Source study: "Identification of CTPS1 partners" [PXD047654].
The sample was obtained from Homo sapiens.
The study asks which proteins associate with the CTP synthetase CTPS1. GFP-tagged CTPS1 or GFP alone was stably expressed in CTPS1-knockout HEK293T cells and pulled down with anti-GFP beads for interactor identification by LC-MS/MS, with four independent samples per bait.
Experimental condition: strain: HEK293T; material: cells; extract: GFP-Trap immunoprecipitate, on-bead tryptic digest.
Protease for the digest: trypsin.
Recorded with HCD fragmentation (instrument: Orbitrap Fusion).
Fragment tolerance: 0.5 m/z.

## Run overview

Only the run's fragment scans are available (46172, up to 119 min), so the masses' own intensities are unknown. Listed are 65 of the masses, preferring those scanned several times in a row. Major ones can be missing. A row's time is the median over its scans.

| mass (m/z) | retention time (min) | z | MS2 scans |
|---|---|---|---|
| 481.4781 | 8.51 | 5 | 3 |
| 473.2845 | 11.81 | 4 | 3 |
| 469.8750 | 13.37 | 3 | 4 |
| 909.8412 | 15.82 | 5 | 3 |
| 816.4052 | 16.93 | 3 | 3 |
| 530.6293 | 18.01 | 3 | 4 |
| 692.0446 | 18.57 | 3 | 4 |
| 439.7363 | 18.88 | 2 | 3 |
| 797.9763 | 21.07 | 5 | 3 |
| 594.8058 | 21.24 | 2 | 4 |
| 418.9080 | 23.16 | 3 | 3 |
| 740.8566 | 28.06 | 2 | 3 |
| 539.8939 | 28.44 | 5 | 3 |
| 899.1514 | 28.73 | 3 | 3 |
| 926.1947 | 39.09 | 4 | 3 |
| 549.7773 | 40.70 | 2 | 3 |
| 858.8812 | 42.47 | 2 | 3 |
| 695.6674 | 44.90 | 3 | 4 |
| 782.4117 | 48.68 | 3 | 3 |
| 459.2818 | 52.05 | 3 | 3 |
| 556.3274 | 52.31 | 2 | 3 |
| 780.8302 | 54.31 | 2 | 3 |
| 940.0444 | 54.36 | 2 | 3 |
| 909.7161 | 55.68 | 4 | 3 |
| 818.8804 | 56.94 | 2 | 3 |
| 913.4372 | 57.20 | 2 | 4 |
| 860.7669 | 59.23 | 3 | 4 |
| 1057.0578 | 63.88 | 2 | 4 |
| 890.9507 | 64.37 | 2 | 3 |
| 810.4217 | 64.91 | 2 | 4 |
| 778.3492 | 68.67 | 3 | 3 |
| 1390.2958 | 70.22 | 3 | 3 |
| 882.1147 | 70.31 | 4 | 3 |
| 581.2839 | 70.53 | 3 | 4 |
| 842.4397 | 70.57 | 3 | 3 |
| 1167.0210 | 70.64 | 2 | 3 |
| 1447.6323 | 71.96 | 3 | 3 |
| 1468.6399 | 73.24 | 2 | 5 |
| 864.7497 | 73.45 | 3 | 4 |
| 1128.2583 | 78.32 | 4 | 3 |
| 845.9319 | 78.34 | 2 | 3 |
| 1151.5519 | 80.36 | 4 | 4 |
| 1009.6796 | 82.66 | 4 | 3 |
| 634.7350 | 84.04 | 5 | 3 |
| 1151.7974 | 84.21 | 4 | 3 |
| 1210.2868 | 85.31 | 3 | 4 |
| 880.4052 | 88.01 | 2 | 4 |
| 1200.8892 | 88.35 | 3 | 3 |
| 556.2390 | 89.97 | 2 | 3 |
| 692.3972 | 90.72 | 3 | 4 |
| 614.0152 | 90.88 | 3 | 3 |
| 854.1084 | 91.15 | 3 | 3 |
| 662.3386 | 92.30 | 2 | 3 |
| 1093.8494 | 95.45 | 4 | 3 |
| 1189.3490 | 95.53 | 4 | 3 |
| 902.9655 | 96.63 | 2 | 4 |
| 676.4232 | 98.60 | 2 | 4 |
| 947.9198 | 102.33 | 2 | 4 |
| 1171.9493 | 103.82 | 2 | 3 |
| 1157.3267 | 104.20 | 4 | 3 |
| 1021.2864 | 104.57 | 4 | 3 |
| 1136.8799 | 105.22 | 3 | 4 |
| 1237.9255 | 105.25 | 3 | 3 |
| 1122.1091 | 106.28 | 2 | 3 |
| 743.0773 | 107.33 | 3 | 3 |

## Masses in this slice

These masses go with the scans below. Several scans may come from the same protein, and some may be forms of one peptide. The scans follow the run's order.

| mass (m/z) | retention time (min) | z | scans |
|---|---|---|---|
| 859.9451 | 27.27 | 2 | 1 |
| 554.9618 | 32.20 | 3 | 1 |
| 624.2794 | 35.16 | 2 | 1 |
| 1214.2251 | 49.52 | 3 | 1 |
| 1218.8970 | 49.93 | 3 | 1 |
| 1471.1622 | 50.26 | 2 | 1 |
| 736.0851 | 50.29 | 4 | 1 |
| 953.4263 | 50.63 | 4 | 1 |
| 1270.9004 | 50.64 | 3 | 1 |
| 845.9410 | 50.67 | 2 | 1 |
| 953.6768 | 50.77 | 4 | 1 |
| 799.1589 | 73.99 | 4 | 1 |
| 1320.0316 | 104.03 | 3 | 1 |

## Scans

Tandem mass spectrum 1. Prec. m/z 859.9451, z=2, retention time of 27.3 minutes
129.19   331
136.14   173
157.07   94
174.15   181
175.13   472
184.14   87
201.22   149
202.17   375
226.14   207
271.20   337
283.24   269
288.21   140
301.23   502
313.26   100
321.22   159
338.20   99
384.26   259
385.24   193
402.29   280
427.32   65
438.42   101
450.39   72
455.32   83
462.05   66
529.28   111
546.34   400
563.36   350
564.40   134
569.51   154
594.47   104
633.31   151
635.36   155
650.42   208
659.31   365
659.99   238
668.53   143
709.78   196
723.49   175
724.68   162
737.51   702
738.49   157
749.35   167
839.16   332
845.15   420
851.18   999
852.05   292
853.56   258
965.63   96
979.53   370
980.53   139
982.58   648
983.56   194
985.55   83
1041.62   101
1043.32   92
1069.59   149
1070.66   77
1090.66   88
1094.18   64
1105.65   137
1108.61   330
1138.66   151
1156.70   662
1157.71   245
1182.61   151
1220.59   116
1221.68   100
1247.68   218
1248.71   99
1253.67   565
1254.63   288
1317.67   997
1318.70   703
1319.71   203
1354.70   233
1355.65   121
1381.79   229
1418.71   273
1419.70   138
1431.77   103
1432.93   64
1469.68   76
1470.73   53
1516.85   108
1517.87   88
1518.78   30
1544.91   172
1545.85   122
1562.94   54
Identified fragments: 175.13 -> y1; 338.20 -> y2; 563.36 -> y4; 650.42 -> y5; 737.51 -> y6; 979.53 -> y8; 1108.61 -> y9; 668.53 -> y11^2; 271.20 -> b3; 384.26 -> b4; 455.32 -> b5; 853.56 -> b8; 982.58 -> b9; 1069.59 -> b10; 1156.70 -> b11; 1253.67 -> b12; 1381.79 -> b13; 1544.91 -> b14; 157.07 -> y1-18; 321.22 -> y2-17; 633.31 -> y5-17; 1247.68 -> y10-17; 1431.77 -> y12-17; 594.47 -> b6-17; 723.49 -> b7-17; 965.63 -> b9-17; 1138.66 -> b11-18; 427.32 -> a5; 1041.62 -> a10; 1516.85 -> a14; 851.18 -> parent-18^2; 136.14 -> imm. Y; 564.40 -> y4 isotope; 738.49 -> y6 isotope; 980.53 -> y8 isotope; 983.56 -> b9 isotope; 1070.66 -> b10 isotope; 1157.71 -> b11 isotope; 1248.71 -> y10-17 isotope; 1254.63 -> b12 isotope; 1432.93 -> y12-17 isotope; 1545.85 -> b14 isotope
Putative IDs: {"AAQLAREIESSPQYR": "99%"}

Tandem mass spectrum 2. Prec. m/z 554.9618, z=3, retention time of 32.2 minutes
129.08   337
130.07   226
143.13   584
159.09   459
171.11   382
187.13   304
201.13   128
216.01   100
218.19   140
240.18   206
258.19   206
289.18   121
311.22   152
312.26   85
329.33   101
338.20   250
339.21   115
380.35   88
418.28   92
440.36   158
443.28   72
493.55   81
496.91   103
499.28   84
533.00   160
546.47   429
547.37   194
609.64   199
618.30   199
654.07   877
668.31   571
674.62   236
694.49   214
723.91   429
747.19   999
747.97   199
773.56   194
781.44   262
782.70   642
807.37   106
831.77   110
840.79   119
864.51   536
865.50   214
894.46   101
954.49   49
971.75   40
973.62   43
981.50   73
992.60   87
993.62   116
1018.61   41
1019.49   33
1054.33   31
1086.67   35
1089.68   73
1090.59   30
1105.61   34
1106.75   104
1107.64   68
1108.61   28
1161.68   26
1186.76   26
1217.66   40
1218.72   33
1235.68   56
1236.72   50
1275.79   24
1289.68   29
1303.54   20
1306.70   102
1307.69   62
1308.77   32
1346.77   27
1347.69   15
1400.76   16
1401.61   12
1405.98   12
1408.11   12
Identified fragments: 218.19 -> y2; 289.18 -> y3; 418.28 -> y4; 694.49 -> y6; 807.37 -> y7; 864.51 -> y8; 992.60 -> y9; 496.91 -> y9^2; 1106.75 -> y10; 1235.68 -> y11; 618.30 -> y11^2; 1306.70 -> y12; 654.07 -> y12^2; 747.19 -> y14^2; 782.70 -> y15^2; 171.11 -> b2; 258.19 -> b3; 129.08 -> y1-18; 201.13 -> y2-17; 1089.68 -> y10-17; 1289.68 -> y12-17; 773.56 -> y15-18^2; 240.18 -> b3-18; 781.44 -> b8-18; 143.13 -> a2; 865.50 -> y8 isotope; 1090.59 -> y10-17 isotope; 1107.64 -> y10 isotope; 1236.72 -> y11 isotope; 1307.69 -> y12 isotope
Putative IDs: {"VASVAENKGLFEEAAK": "99%"}

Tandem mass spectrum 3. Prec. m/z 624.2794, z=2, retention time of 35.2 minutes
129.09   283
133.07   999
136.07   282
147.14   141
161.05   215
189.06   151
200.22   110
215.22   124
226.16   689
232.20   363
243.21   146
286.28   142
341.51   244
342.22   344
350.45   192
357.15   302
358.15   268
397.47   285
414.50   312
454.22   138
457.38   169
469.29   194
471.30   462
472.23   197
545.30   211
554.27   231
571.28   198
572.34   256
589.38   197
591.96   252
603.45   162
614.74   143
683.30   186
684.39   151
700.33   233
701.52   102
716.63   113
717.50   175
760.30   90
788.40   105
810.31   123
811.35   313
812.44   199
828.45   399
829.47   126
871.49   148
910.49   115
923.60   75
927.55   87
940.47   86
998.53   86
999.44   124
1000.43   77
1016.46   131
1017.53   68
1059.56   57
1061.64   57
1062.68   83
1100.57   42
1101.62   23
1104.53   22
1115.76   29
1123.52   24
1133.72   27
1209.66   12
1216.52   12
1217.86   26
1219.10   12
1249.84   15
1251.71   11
Identified fragments: 133.07 -> y1; 232.20 -> y2; 589.38 -> y5; 1059.56 -> y9; 189.06 -> b2; 286.28 -> b3; 545.30 -> b5; 760.30 -> b7; 1016.46 -> b9; 1115.76 -> b10; 215.22 -> y2-17; 342.22 -> y3-18; 471.30 -> y4-17; 572.34 -> y5-17; 871.49 -> b8-17; 998.53 -> b9-18; 999.44 -> b9-17; 161.05 -> a2; 472.23 -> y4-17 isotope; 1000.43 -> b9-17 isotope; 1017.53 -> b9 isotope
Putative IDs: {"GMPQMNTQQVN": "99%"}

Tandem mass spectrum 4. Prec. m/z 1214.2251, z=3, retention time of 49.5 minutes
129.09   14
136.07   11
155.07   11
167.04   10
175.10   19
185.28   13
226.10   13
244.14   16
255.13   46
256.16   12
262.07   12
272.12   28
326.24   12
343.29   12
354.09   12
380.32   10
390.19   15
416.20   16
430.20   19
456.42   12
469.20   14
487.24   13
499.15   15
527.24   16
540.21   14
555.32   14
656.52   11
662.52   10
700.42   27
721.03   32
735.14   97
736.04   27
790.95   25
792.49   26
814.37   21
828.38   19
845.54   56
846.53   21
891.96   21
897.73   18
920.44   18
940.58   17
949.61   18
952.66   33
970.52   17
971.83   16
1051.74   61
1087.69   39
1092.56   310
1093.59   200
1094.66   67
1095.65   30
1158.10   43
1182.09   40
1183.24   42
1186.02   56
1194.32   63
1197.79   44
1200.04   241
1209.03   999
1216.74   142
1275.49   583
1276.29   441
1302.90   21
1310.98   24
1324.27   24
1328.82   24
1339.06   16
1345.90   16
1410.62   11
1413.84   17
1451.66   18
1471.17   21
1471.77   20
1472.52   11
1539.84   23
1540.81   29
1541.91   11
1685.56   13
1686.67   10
Identified fragments: 272.12 -> y2; 792.49 -> y7; 1328.82 -> y12; 1539.84 -> y14; 1275.49 -> y23^2; 1471.17 -> y27^2; 700.42 -> b7; 814.37 -> b9; 1092.56 -> b11; 735.14 -> b14^2; 1051.74 -> b20^2; 1310.98 -> b25^2; 255.13 -> y2-17; 1093.59 -> b11 isotope
Putative IDs: {"GPANGFRGGYDGYRPSFSNTPNSGYTQSQFSAPR": "90%"}

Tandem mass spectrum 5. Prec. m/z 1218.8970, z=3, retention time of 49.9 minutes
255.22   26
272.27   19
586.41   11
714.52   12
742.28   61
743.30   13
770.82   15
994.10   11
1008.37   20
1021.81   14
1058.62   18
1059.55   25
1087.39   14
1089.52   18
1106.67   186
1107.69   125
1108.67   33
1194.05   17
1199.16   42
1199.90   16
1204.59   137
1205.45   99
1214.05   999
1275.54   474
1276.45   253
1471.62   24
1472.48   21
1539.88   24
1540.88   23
Identified fragments: 272.27 -> y2; 1275.54 -> y23^2; 1471.62 -> y27^2; 714.52 -> b7; 1106.67 -> b11; 742.28 -> b14^2; 1008.37 -> b19^2; 255.22 -> y2-17; 1107.69 -> b11 isotope
Putative IDs: {"GPANGFR[+14.0157]GGYDGYRPSFSNTPNSGYTQSQFSAPR": "35%", "none of these": "65%"}

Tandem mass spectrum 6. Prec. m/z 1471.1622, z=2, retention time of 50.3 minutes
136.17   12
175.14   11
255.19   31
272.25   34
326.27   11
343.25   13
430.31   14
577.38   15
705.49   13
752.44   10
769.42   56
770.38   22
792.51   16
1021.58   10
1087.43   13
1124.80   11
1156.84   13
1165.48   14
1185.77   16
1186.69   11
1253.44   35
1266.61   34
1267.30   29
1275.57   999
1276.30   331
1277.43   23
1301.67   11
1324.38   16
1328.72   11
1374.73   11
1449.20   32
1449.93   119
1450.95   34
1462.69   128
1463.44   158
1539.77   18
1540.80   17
Relative to scan 4, the neutral mass is about 699.34 Da lighter. Shared peaks include that scan's y2, y7, y12 and y23^2.
Identified fragments: 175.14 -> y1; 272.25 -> y2; 343.25 -> y3; 430.31 -> y4; 577.38 -> y5; 705.49 -> y6; 792.51 -> y7; 1021.58 -> y9; 1328.72 -> y12; 1275.57 -> y23^2; 769.42 -> b7; 1301.67 -> b12; 255.19 -> y2-17; 136.17 -> imm. Y
Putative IDs: {"GGYDGYRPSFSNTPNSGYTQSQFSAPR": "99%"}

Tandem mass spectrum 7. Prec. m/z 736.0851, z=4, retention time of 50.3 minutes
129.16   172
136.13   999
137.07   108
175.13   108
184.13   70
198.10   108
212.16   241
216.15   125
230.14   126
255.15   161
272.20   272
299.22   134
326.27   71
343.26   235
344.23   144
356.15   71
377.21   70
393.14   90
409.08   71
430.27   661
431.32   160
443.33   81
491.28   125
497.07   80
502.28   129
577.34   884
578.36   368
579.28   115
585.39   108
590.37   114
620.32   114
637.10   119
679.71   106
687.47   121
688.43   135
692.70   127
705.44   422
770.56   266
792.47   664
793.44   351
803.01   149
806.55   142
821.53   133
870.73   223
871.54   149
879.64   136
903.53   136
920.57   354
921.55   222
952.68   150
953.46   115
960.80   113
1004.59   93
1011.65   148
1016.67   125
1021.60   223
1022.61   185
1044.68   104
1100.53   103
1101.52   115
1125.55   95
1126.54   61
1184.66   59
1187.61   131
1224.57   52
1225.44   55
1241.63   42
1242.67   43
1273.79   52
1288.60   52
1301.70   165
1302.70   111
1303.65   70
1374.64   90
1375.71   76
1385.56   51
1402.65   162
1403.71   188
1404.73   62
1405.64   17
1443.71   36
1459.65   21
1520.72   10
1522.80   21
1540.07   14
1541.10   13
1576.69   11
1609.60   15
Same neutral mass as scan 6, at another charge and at about the same time. Recurring here: scan 6's y1, y2, y3, y4, y5, y6, y7 and y9.
Identified fragments: 175.13 -> y1; 272.20 -> y2; 343.26 -> y3; 430.27 -> y4; 577.34 -> y5; 705.44 -> y6; 792.47 -> y7; 920.57 -> y8; 1021.60 -> y9; 1184.66 -> y10; 1241.63 -> y11; 770.56 -> y14^2; 393.14 -> b4; 1100.53 -> b10; 1187.61 -> b11; 1301.70 -> b12; 1402.65 -> b13; 879.64 -> b17^2; 1011.65 -> b19^2; 255.15 -> y2-17; 326.27 -> y3-17; 687.47 -> y6-18; 688.43 -> y6-17; 903.53 -> y8-17; 1004.59 -> y9-17; 1224.57 -> y11-17; 1522.80 -> y14-17; 1385.56 -> b13-17; 136.13 -> imm. Y; 431.32 -> y4 isotope; 578.36 -> y5 isotope; 793.44 -> y7 isotope; 1022.61 -> y9 isotope; 1302.70 -> b12 isotope
Putative IDs: {"GGYDGYRPSFSNTPNSGYTQSQFSAPR": "98%"}

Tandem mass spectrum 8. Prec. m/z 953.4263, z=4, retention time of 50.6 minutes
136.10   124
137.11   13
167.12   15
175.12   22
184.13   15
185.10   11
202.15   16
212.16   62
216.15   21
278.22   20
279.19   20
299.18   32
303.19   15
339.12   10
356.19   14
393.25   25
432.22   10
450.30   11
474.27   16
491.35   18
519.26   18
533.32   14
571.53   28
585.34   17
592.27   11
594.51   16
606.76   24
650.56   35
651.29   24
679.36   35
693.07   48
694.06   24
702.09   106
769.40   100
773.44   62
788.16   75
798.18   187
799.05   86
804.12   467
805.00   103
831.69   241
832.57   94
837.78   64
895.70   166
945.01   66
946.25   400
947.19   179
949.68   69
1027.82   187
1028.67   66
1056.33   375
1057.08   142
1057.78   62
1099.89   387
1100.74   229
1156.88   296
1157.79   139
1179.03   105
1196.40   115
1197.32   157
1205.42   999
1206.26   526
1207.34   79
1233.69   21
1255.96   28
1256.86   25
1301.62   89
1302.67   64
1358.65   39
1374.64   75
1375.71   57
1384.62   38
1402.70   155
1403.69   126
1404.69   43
Compared with scan 7, this peptide measures about 869.36 Da heavier. Recurring here: that scan's b4, b12, b13 and y1. Moved by the same mass, divided by the ion's charge: that scan's y14^2 to 1205.42 (y21^2 here).
Identified fragments: 175.12 -> y1; 773.44 -> y6; 571.53 -> y9^2; 650.56 -> y11^2; 788.16 -> y13^2; 895.70 -> y15^2; 946.25 -> y16^2; 1027.82 -> y17^2; 1056.33 -> y18^2; 1099.89 -> y19^2; 1156.88 -> y20^2; 1205.42 -> y21^2; 804.12 -> y21^3; 1255.96 -> y22^2; 837.78 -> y22^3; 1179.03 -> y31^3; 278.22 -> b3; 393.25 -> b4; 769.40 -> b7; 1301.62 -> b12; 651.29 -> b12^2; 1402.70 -> b13; 702.09 -> b13^2; 1196.40 -> y21-18^2; 1374.64 -> a13; 831.69 -> y14^2 or y22-18^3; 136.10 -> imm. Y; 1302.67 -> b12 isotope; 1403.69 -> b13 isotope
Putative IDs: {"GGYDGYRPSFSNTPNSGYTQSQFSAPRDYSGYQR": "99%"}

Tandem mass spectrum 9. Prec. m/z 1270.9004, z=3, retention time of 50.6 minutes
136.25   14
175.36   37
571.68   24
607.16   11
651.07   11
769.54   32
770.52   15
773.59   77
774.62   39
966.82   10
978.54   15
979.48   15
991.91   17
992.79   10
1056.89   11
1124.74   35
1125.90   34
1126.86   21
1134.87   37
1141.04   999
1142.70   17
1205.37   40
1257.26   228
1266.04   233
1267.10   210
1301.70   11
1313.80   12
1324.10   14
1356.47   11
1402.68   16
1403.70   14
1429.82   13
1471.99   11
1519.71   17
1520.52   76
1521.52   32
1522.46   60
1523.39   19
The same neutral mass as scan 8, in a different charge state and at about the same time. Shared peaks include scan 8's b7, y1, y6, y9^2 and y21^2.
Identified fragments: 175.36 -> y1; 773.59 -> y6; 571.68 -> y9^2; 1205.37 -> y21^2; 769.54 -> b7; 1124.74 -> y9-17; 770.52 -> b7 isotope; 774.62 -> y6 isotope
Putative IDs: {"GGYDGYRPSFSNTPNSGYTQSQFSAPRDYSGYQR": "90%"}

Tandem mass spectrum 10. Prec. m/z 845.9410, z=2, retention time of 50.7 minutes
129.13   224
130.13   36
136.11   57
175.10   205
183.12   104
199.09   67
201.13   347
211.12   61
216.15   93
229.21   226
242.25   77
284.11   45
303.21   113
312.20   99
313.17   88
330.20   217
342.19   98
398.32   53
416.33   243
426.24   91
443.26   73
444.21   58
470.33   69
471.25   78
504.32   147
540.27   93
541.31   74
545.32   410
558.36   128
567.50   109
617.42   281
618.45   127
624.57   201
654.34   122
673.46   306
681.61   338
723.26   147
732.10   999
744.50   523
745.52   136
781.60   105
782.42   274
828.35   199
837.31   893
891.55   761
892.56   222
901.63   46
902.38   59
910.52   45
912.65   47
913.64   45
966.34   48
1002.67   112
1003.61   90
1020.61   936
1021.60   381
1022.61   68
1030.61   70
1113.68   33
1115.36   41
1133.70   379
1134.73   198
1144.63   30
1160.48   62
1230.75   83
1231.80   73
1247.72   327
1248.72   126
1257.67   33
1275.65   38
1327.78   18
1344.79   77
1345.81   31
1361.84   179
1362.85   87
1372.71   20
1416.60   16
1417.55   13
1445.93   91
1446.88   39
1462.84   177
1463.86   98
Identified fragments: 175.10 -> y1; 303.21 -> y2; 416.33 -> y3; 545.32 -> y4; 673.46 -> y5; 744.50 -> y6; 891.55 -> y7; 1020.61 -> y8; 1133.70 -> y9; 567.50 -> y9^2; 1247.72 -> y10; 624.57 -> y10^2; 1361.84 -> y11; 681.61 -> y11^2; 1462.84 -> y12; 732.10 -> y12^2; 781.60 -> y13^2; 229.21 -> b2; 330.20 -> b3; 558.36 -> b5; 1275.65 -> b11; 398.32 -> y3-18; 1002.67 -> y8-18; 1230.75 -> y10-17; 1344.79 -> y11-17; 211.12 -> b2-18; 312.20 -> b3-18; 426.24 -> b4-18; 540.27 -> b5-18; 654.34 -> b6-17; 782.42 -> b7-18; 1257.67 -> b11-18; 201.13 -> a2; 837.31 -> parent-18^2; 745.52 -> y6 isotope; 892.56 -> y7 isotope; 1021.60 -> y8 isotope; 1134.73 -> y9 isotope; 1231.80 -> y10-17 isotope; 1248.72 -> y10 isotope; 1345.81 -> y11-17 isotope; 1362.85 -> y11 isotope; 1463.86 -> y12 isotope
Putative IDs: {"EVTNNLEFAKELQR": "99%"}

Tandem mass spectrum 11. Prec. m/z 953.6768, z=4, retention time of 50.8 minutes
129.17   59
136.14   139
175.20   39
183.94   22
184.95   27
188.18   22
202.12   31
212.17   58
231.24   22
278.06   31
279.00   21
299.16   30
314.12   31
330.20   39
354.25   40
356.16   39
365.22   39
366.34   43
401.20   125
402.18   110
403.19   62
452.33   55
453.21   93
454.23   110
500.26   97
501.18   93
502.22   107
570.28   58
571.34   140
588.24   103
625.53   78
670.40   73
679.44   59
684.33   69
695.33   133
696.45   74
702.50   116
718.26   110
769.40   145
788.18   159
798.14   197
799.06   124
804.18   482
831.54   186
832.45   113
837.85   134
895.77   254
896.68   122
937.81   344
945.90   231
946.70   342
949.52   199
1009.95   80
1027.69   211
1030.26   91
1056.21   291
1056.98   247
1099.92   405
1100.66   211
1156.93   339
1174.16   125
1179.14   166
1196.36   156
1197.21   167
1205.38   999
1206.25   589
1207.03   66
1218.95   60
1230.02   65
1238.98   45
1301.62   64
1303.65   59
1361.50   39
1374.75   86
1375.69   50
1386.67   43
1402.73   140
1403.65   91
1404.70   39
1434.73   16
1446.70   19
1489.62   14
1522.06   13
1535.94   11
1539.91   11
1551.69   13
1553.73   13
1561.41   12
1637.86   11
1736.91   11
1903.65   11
Identified fragments: 175.20 -> y1; 571.34 -> y9^2; 1446.70 -> y12; 788.18 -> y13^2; 895.77 -> y15^2; 945.90 -> y16^2; 1027.69 -> y17^2; 1056.21 -> y18^2; 1099.92 -> y19^2; 1156.93 -> y20^2; 1205.38 -> y21^2; 804.18 -> y21^3; 837.85 -> y22^3; 278.06 -> b3; 769.40 -> b7; 1100.66 -> b10; 1301.62 -> b12; 1402.73 -> b13; 1196.36 -> y21-18^2; 1303.65 -> y23-18^2; 1174.16 -> b22-18^2; 365.22 -> a4; 1374.75 -> a13; 831.54 -> y14^2 or y22-18^3; 136.14 -> imm. Y; 1403.65 -> b13 isotope
Putative IDs: {"GGYDGYRPSFSNTPNSGYTQSQFSAPRDYSGYQR via the M+1 peak": "85%", "none of these": "15%"}

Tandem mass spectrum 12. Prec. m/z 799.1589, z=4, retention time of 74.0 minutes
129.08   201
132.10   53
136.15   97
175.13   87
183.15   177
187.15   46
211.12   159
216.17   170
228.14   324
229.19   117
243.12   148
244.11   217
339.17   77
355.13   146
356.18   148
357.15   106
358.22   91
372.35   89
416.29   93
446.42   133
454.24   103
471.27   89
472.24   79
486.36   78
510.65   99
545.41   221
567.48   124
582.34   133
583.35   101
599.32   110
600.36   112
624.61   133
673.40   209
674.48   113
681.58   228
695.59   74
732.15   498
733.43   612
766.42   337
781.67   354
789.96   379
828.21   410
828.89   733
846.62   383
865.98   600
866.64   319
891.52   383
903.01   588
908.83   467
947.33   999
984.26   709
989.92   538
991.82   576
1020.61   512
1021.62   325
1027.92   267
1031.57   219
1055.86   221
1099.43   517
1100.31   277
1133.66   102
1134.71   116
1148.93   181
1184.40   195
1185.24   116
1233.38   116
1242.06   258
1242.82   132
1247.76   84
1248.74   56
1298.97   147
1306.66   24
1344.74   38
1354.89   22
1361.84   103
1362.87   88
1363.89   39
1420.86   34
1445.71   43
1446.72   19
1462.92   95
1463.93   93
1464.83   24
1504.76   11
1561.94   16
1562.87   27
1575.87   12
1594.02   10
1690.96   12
Relative to scan 10, the neutral mass is about 1502.74 Da heavier. The peaks in common include that scan's y9^2, y10, y10^2, y11, y11^2, y12, y12^2 and y13^2.
Identified fragments: 175.13 -> y1; 416.29 -> y3; 545.41 -> y4; 673.40 -> y5; 891.52 -> y7; 446.42 -> y7^2; 1020.61 -> y8; 1133.66 -> y9; 567.48 -> y9^2; 1247.76 -> y10; 624.61 -> y10^2; 1361.84 -> y11; 681.58 -> y11^2; 1462.92 -> y12; 732.15 -> y12^2; 1561.94 -> y13; 781.67 -> y13^2; 1690.96 -> y14; 991.82 -> y16^2; 1055.86 -> y17^2; 1099.43 -> y18^2; 733.43 -> y18^3; 1148.93 -> y19^2; 766.42 -> y19^3; 1184.40 -> y20^2; 789.96 -> y20^3; 1242.06 -> y21^2; 828.21 -> y21^3; 865.98 -> y22^3; 908.83 -> y23^3; 989.92 -> y25^3; 1027.92 -> y26^3; 228.14 -> b2; 356.18 -> b3; 471.27 -> b4; 599.32 -> b5; 866.64 -> b15^2; 1344.74 -> y11-17; 1445.71 -> y12-17; 211.12 -> b2-17; 339.17 -> b3-17; 454.24 -> b4-17; 582.34 -> b5-17; 136.15 -> imm. Y; 674.48 -> y5 isotope; 1021.62 -> y8 isotope; 1248.74 -> y10 isotope; 1362.87 -> y11 isotope; 1446.72 -> y12-17 isotope; 1463.93 -> y12 isotope
Putative IDs: {"LNQDQLDAVSKYQEVTNNLEFAKELQR": "99%"}

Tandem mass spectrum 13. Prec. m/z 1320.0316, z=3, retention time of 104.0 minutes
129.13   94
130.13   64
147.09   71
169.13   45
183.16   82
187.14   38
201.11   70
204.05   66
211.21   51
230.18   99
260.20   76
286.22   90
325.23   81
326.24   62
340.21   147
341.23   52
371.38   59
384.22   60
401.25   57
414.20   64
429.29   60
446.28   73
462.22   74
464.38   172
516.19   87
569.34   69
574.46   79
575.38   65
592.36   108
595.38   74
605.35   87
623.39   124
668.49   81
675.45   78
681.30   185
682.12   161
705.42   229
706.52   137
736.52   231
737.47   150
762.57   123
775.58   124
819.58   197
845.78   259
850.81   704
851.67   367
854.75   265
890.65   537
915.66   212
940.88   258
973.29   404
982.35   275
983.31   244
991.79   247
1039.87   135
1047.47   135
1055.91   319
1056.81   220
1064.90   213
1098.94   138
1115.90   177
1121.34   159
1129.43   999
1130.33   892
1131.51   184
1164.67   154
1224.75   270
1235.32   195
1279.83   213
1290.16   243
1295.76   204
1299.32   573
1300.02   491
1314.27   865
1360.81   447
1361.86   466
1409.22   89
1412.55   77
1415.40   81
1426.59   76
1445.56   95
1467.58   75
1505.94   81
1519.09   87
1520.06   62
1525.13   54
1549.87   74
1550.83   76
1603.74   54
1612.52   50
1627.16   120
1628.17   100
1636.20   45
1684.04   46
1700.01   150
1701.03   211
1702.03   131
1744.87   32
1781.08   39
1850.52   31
Identified fragments: 147.09 -> y1; 260.20 -> y2; 464.38 -> y4; 592.36 -> y5; 705.42 -> y6; 1164.67 -> y10; 1360.81 -> y12; 1700.01 -> y15; 850.81 -> y15^2; 1224.75 -> y33^3; 286.22 -> b3; 623.39 -> b6; 736.52 -> b7; 819.58 -> b15^2; 890.65 -> b17^2; 940.88 -> b18^2; 991.79 -> b19^2; 1064.90 -> b20^2; 1129.43 -> b21^2; 1299.32 -> b24^2; 1519.09 -> b28^2; 1627.16 -> b30^2; 129.13 -> y1-18; 446.28 -> y4-18; 574.46 -> y5-18; 605.35 -> b6-18; 1290.16 -> b24-18^2; 595.38 -> a6; 706.52 -> y6 isotope; 1361.86 -> y12 isotope
Putative IDs: {"GLDISHISQ[+0.9840]RLESLSAATTFEPLEPVKDTDIQGFLK via the M+1 peak": "75%", "GLDISHISQRLESLSAATTFEPLEPVKDTDIQGFLK via the M+2 peak": "15%"}

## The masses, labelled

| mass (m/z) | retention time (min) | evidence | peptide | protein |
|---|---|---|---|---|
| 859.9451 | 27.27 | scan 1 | AAQLAREIESSPQYR | ATXN2L |
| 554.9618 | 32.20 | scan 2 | VASVAENKGLFEEAAK | NUP93 |
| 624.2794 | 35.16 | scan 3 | GMPQMNTQQVN | CAPRIN1 |
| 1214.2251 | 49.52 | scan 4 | GPANGFRGGYDGYRPSFSNTPNSGYTQSQFSAPR | CAPRIN1 |
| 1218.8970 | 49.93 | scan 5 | GPANGFR[+14.0157]GGYDGYRPSFSNTPNSGYTQSQFSAPR (only a guess) | CAPRIN1, if the peptide is right |
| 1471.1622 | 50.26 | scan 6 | GGYDGYRPSFSNTPNSGYTQSQFSAPR | CAPRIN1 |
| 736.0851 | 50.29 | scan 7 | GGYDGYRPSFSNTPNSGYTQSQFSAPR | CAPRIN1 |
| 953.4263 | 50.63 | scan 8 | GGYDGYRPSFSNTPNSGYTQSQFSAPRDYSGYQR | CAPRIN1 |
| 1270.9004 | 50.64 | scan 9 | GGYDGYRPSFSNTPNSGYTQSQFSAPRDYSGYQR | CAPRIN1 |
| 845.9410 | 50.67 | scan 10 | EVTNNLEFAKELQR | CAPRIN1 |
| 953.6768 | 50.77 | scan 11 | GGYDGYRPSFSNTPNSGYTQSQFSAPRDYSGYQR via the M+1 peak | CAPRIN1 |
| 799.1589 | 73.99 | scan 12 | LNQDQLDAVSKYQEVTNNLEFAKELQR | CAPRIN1 |
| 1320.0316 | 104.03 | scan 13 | GLDISHISQ[+0.9840]RLESLSAATTFEPLEPVKDTDIQGFLK via the M+1 peak (uncertain) | NUP93 |

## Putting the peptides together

- Scans 2 and 13: 2 peptides of Nuclear pore complex protein Nup93 (NUP93, Q8N1F7). These scans cover residues 68-103 and 612-627 of its 819 residues.
- Scans 3, 4, 6, 7, 8, 9, 10, 11 and 12: 6 peptides of Caprin-1 (CAPRIN1, Q14444). These scans cover residues 88-114, 627-667 and 699-709 of its 709 residues. Scan 5 may belong here too.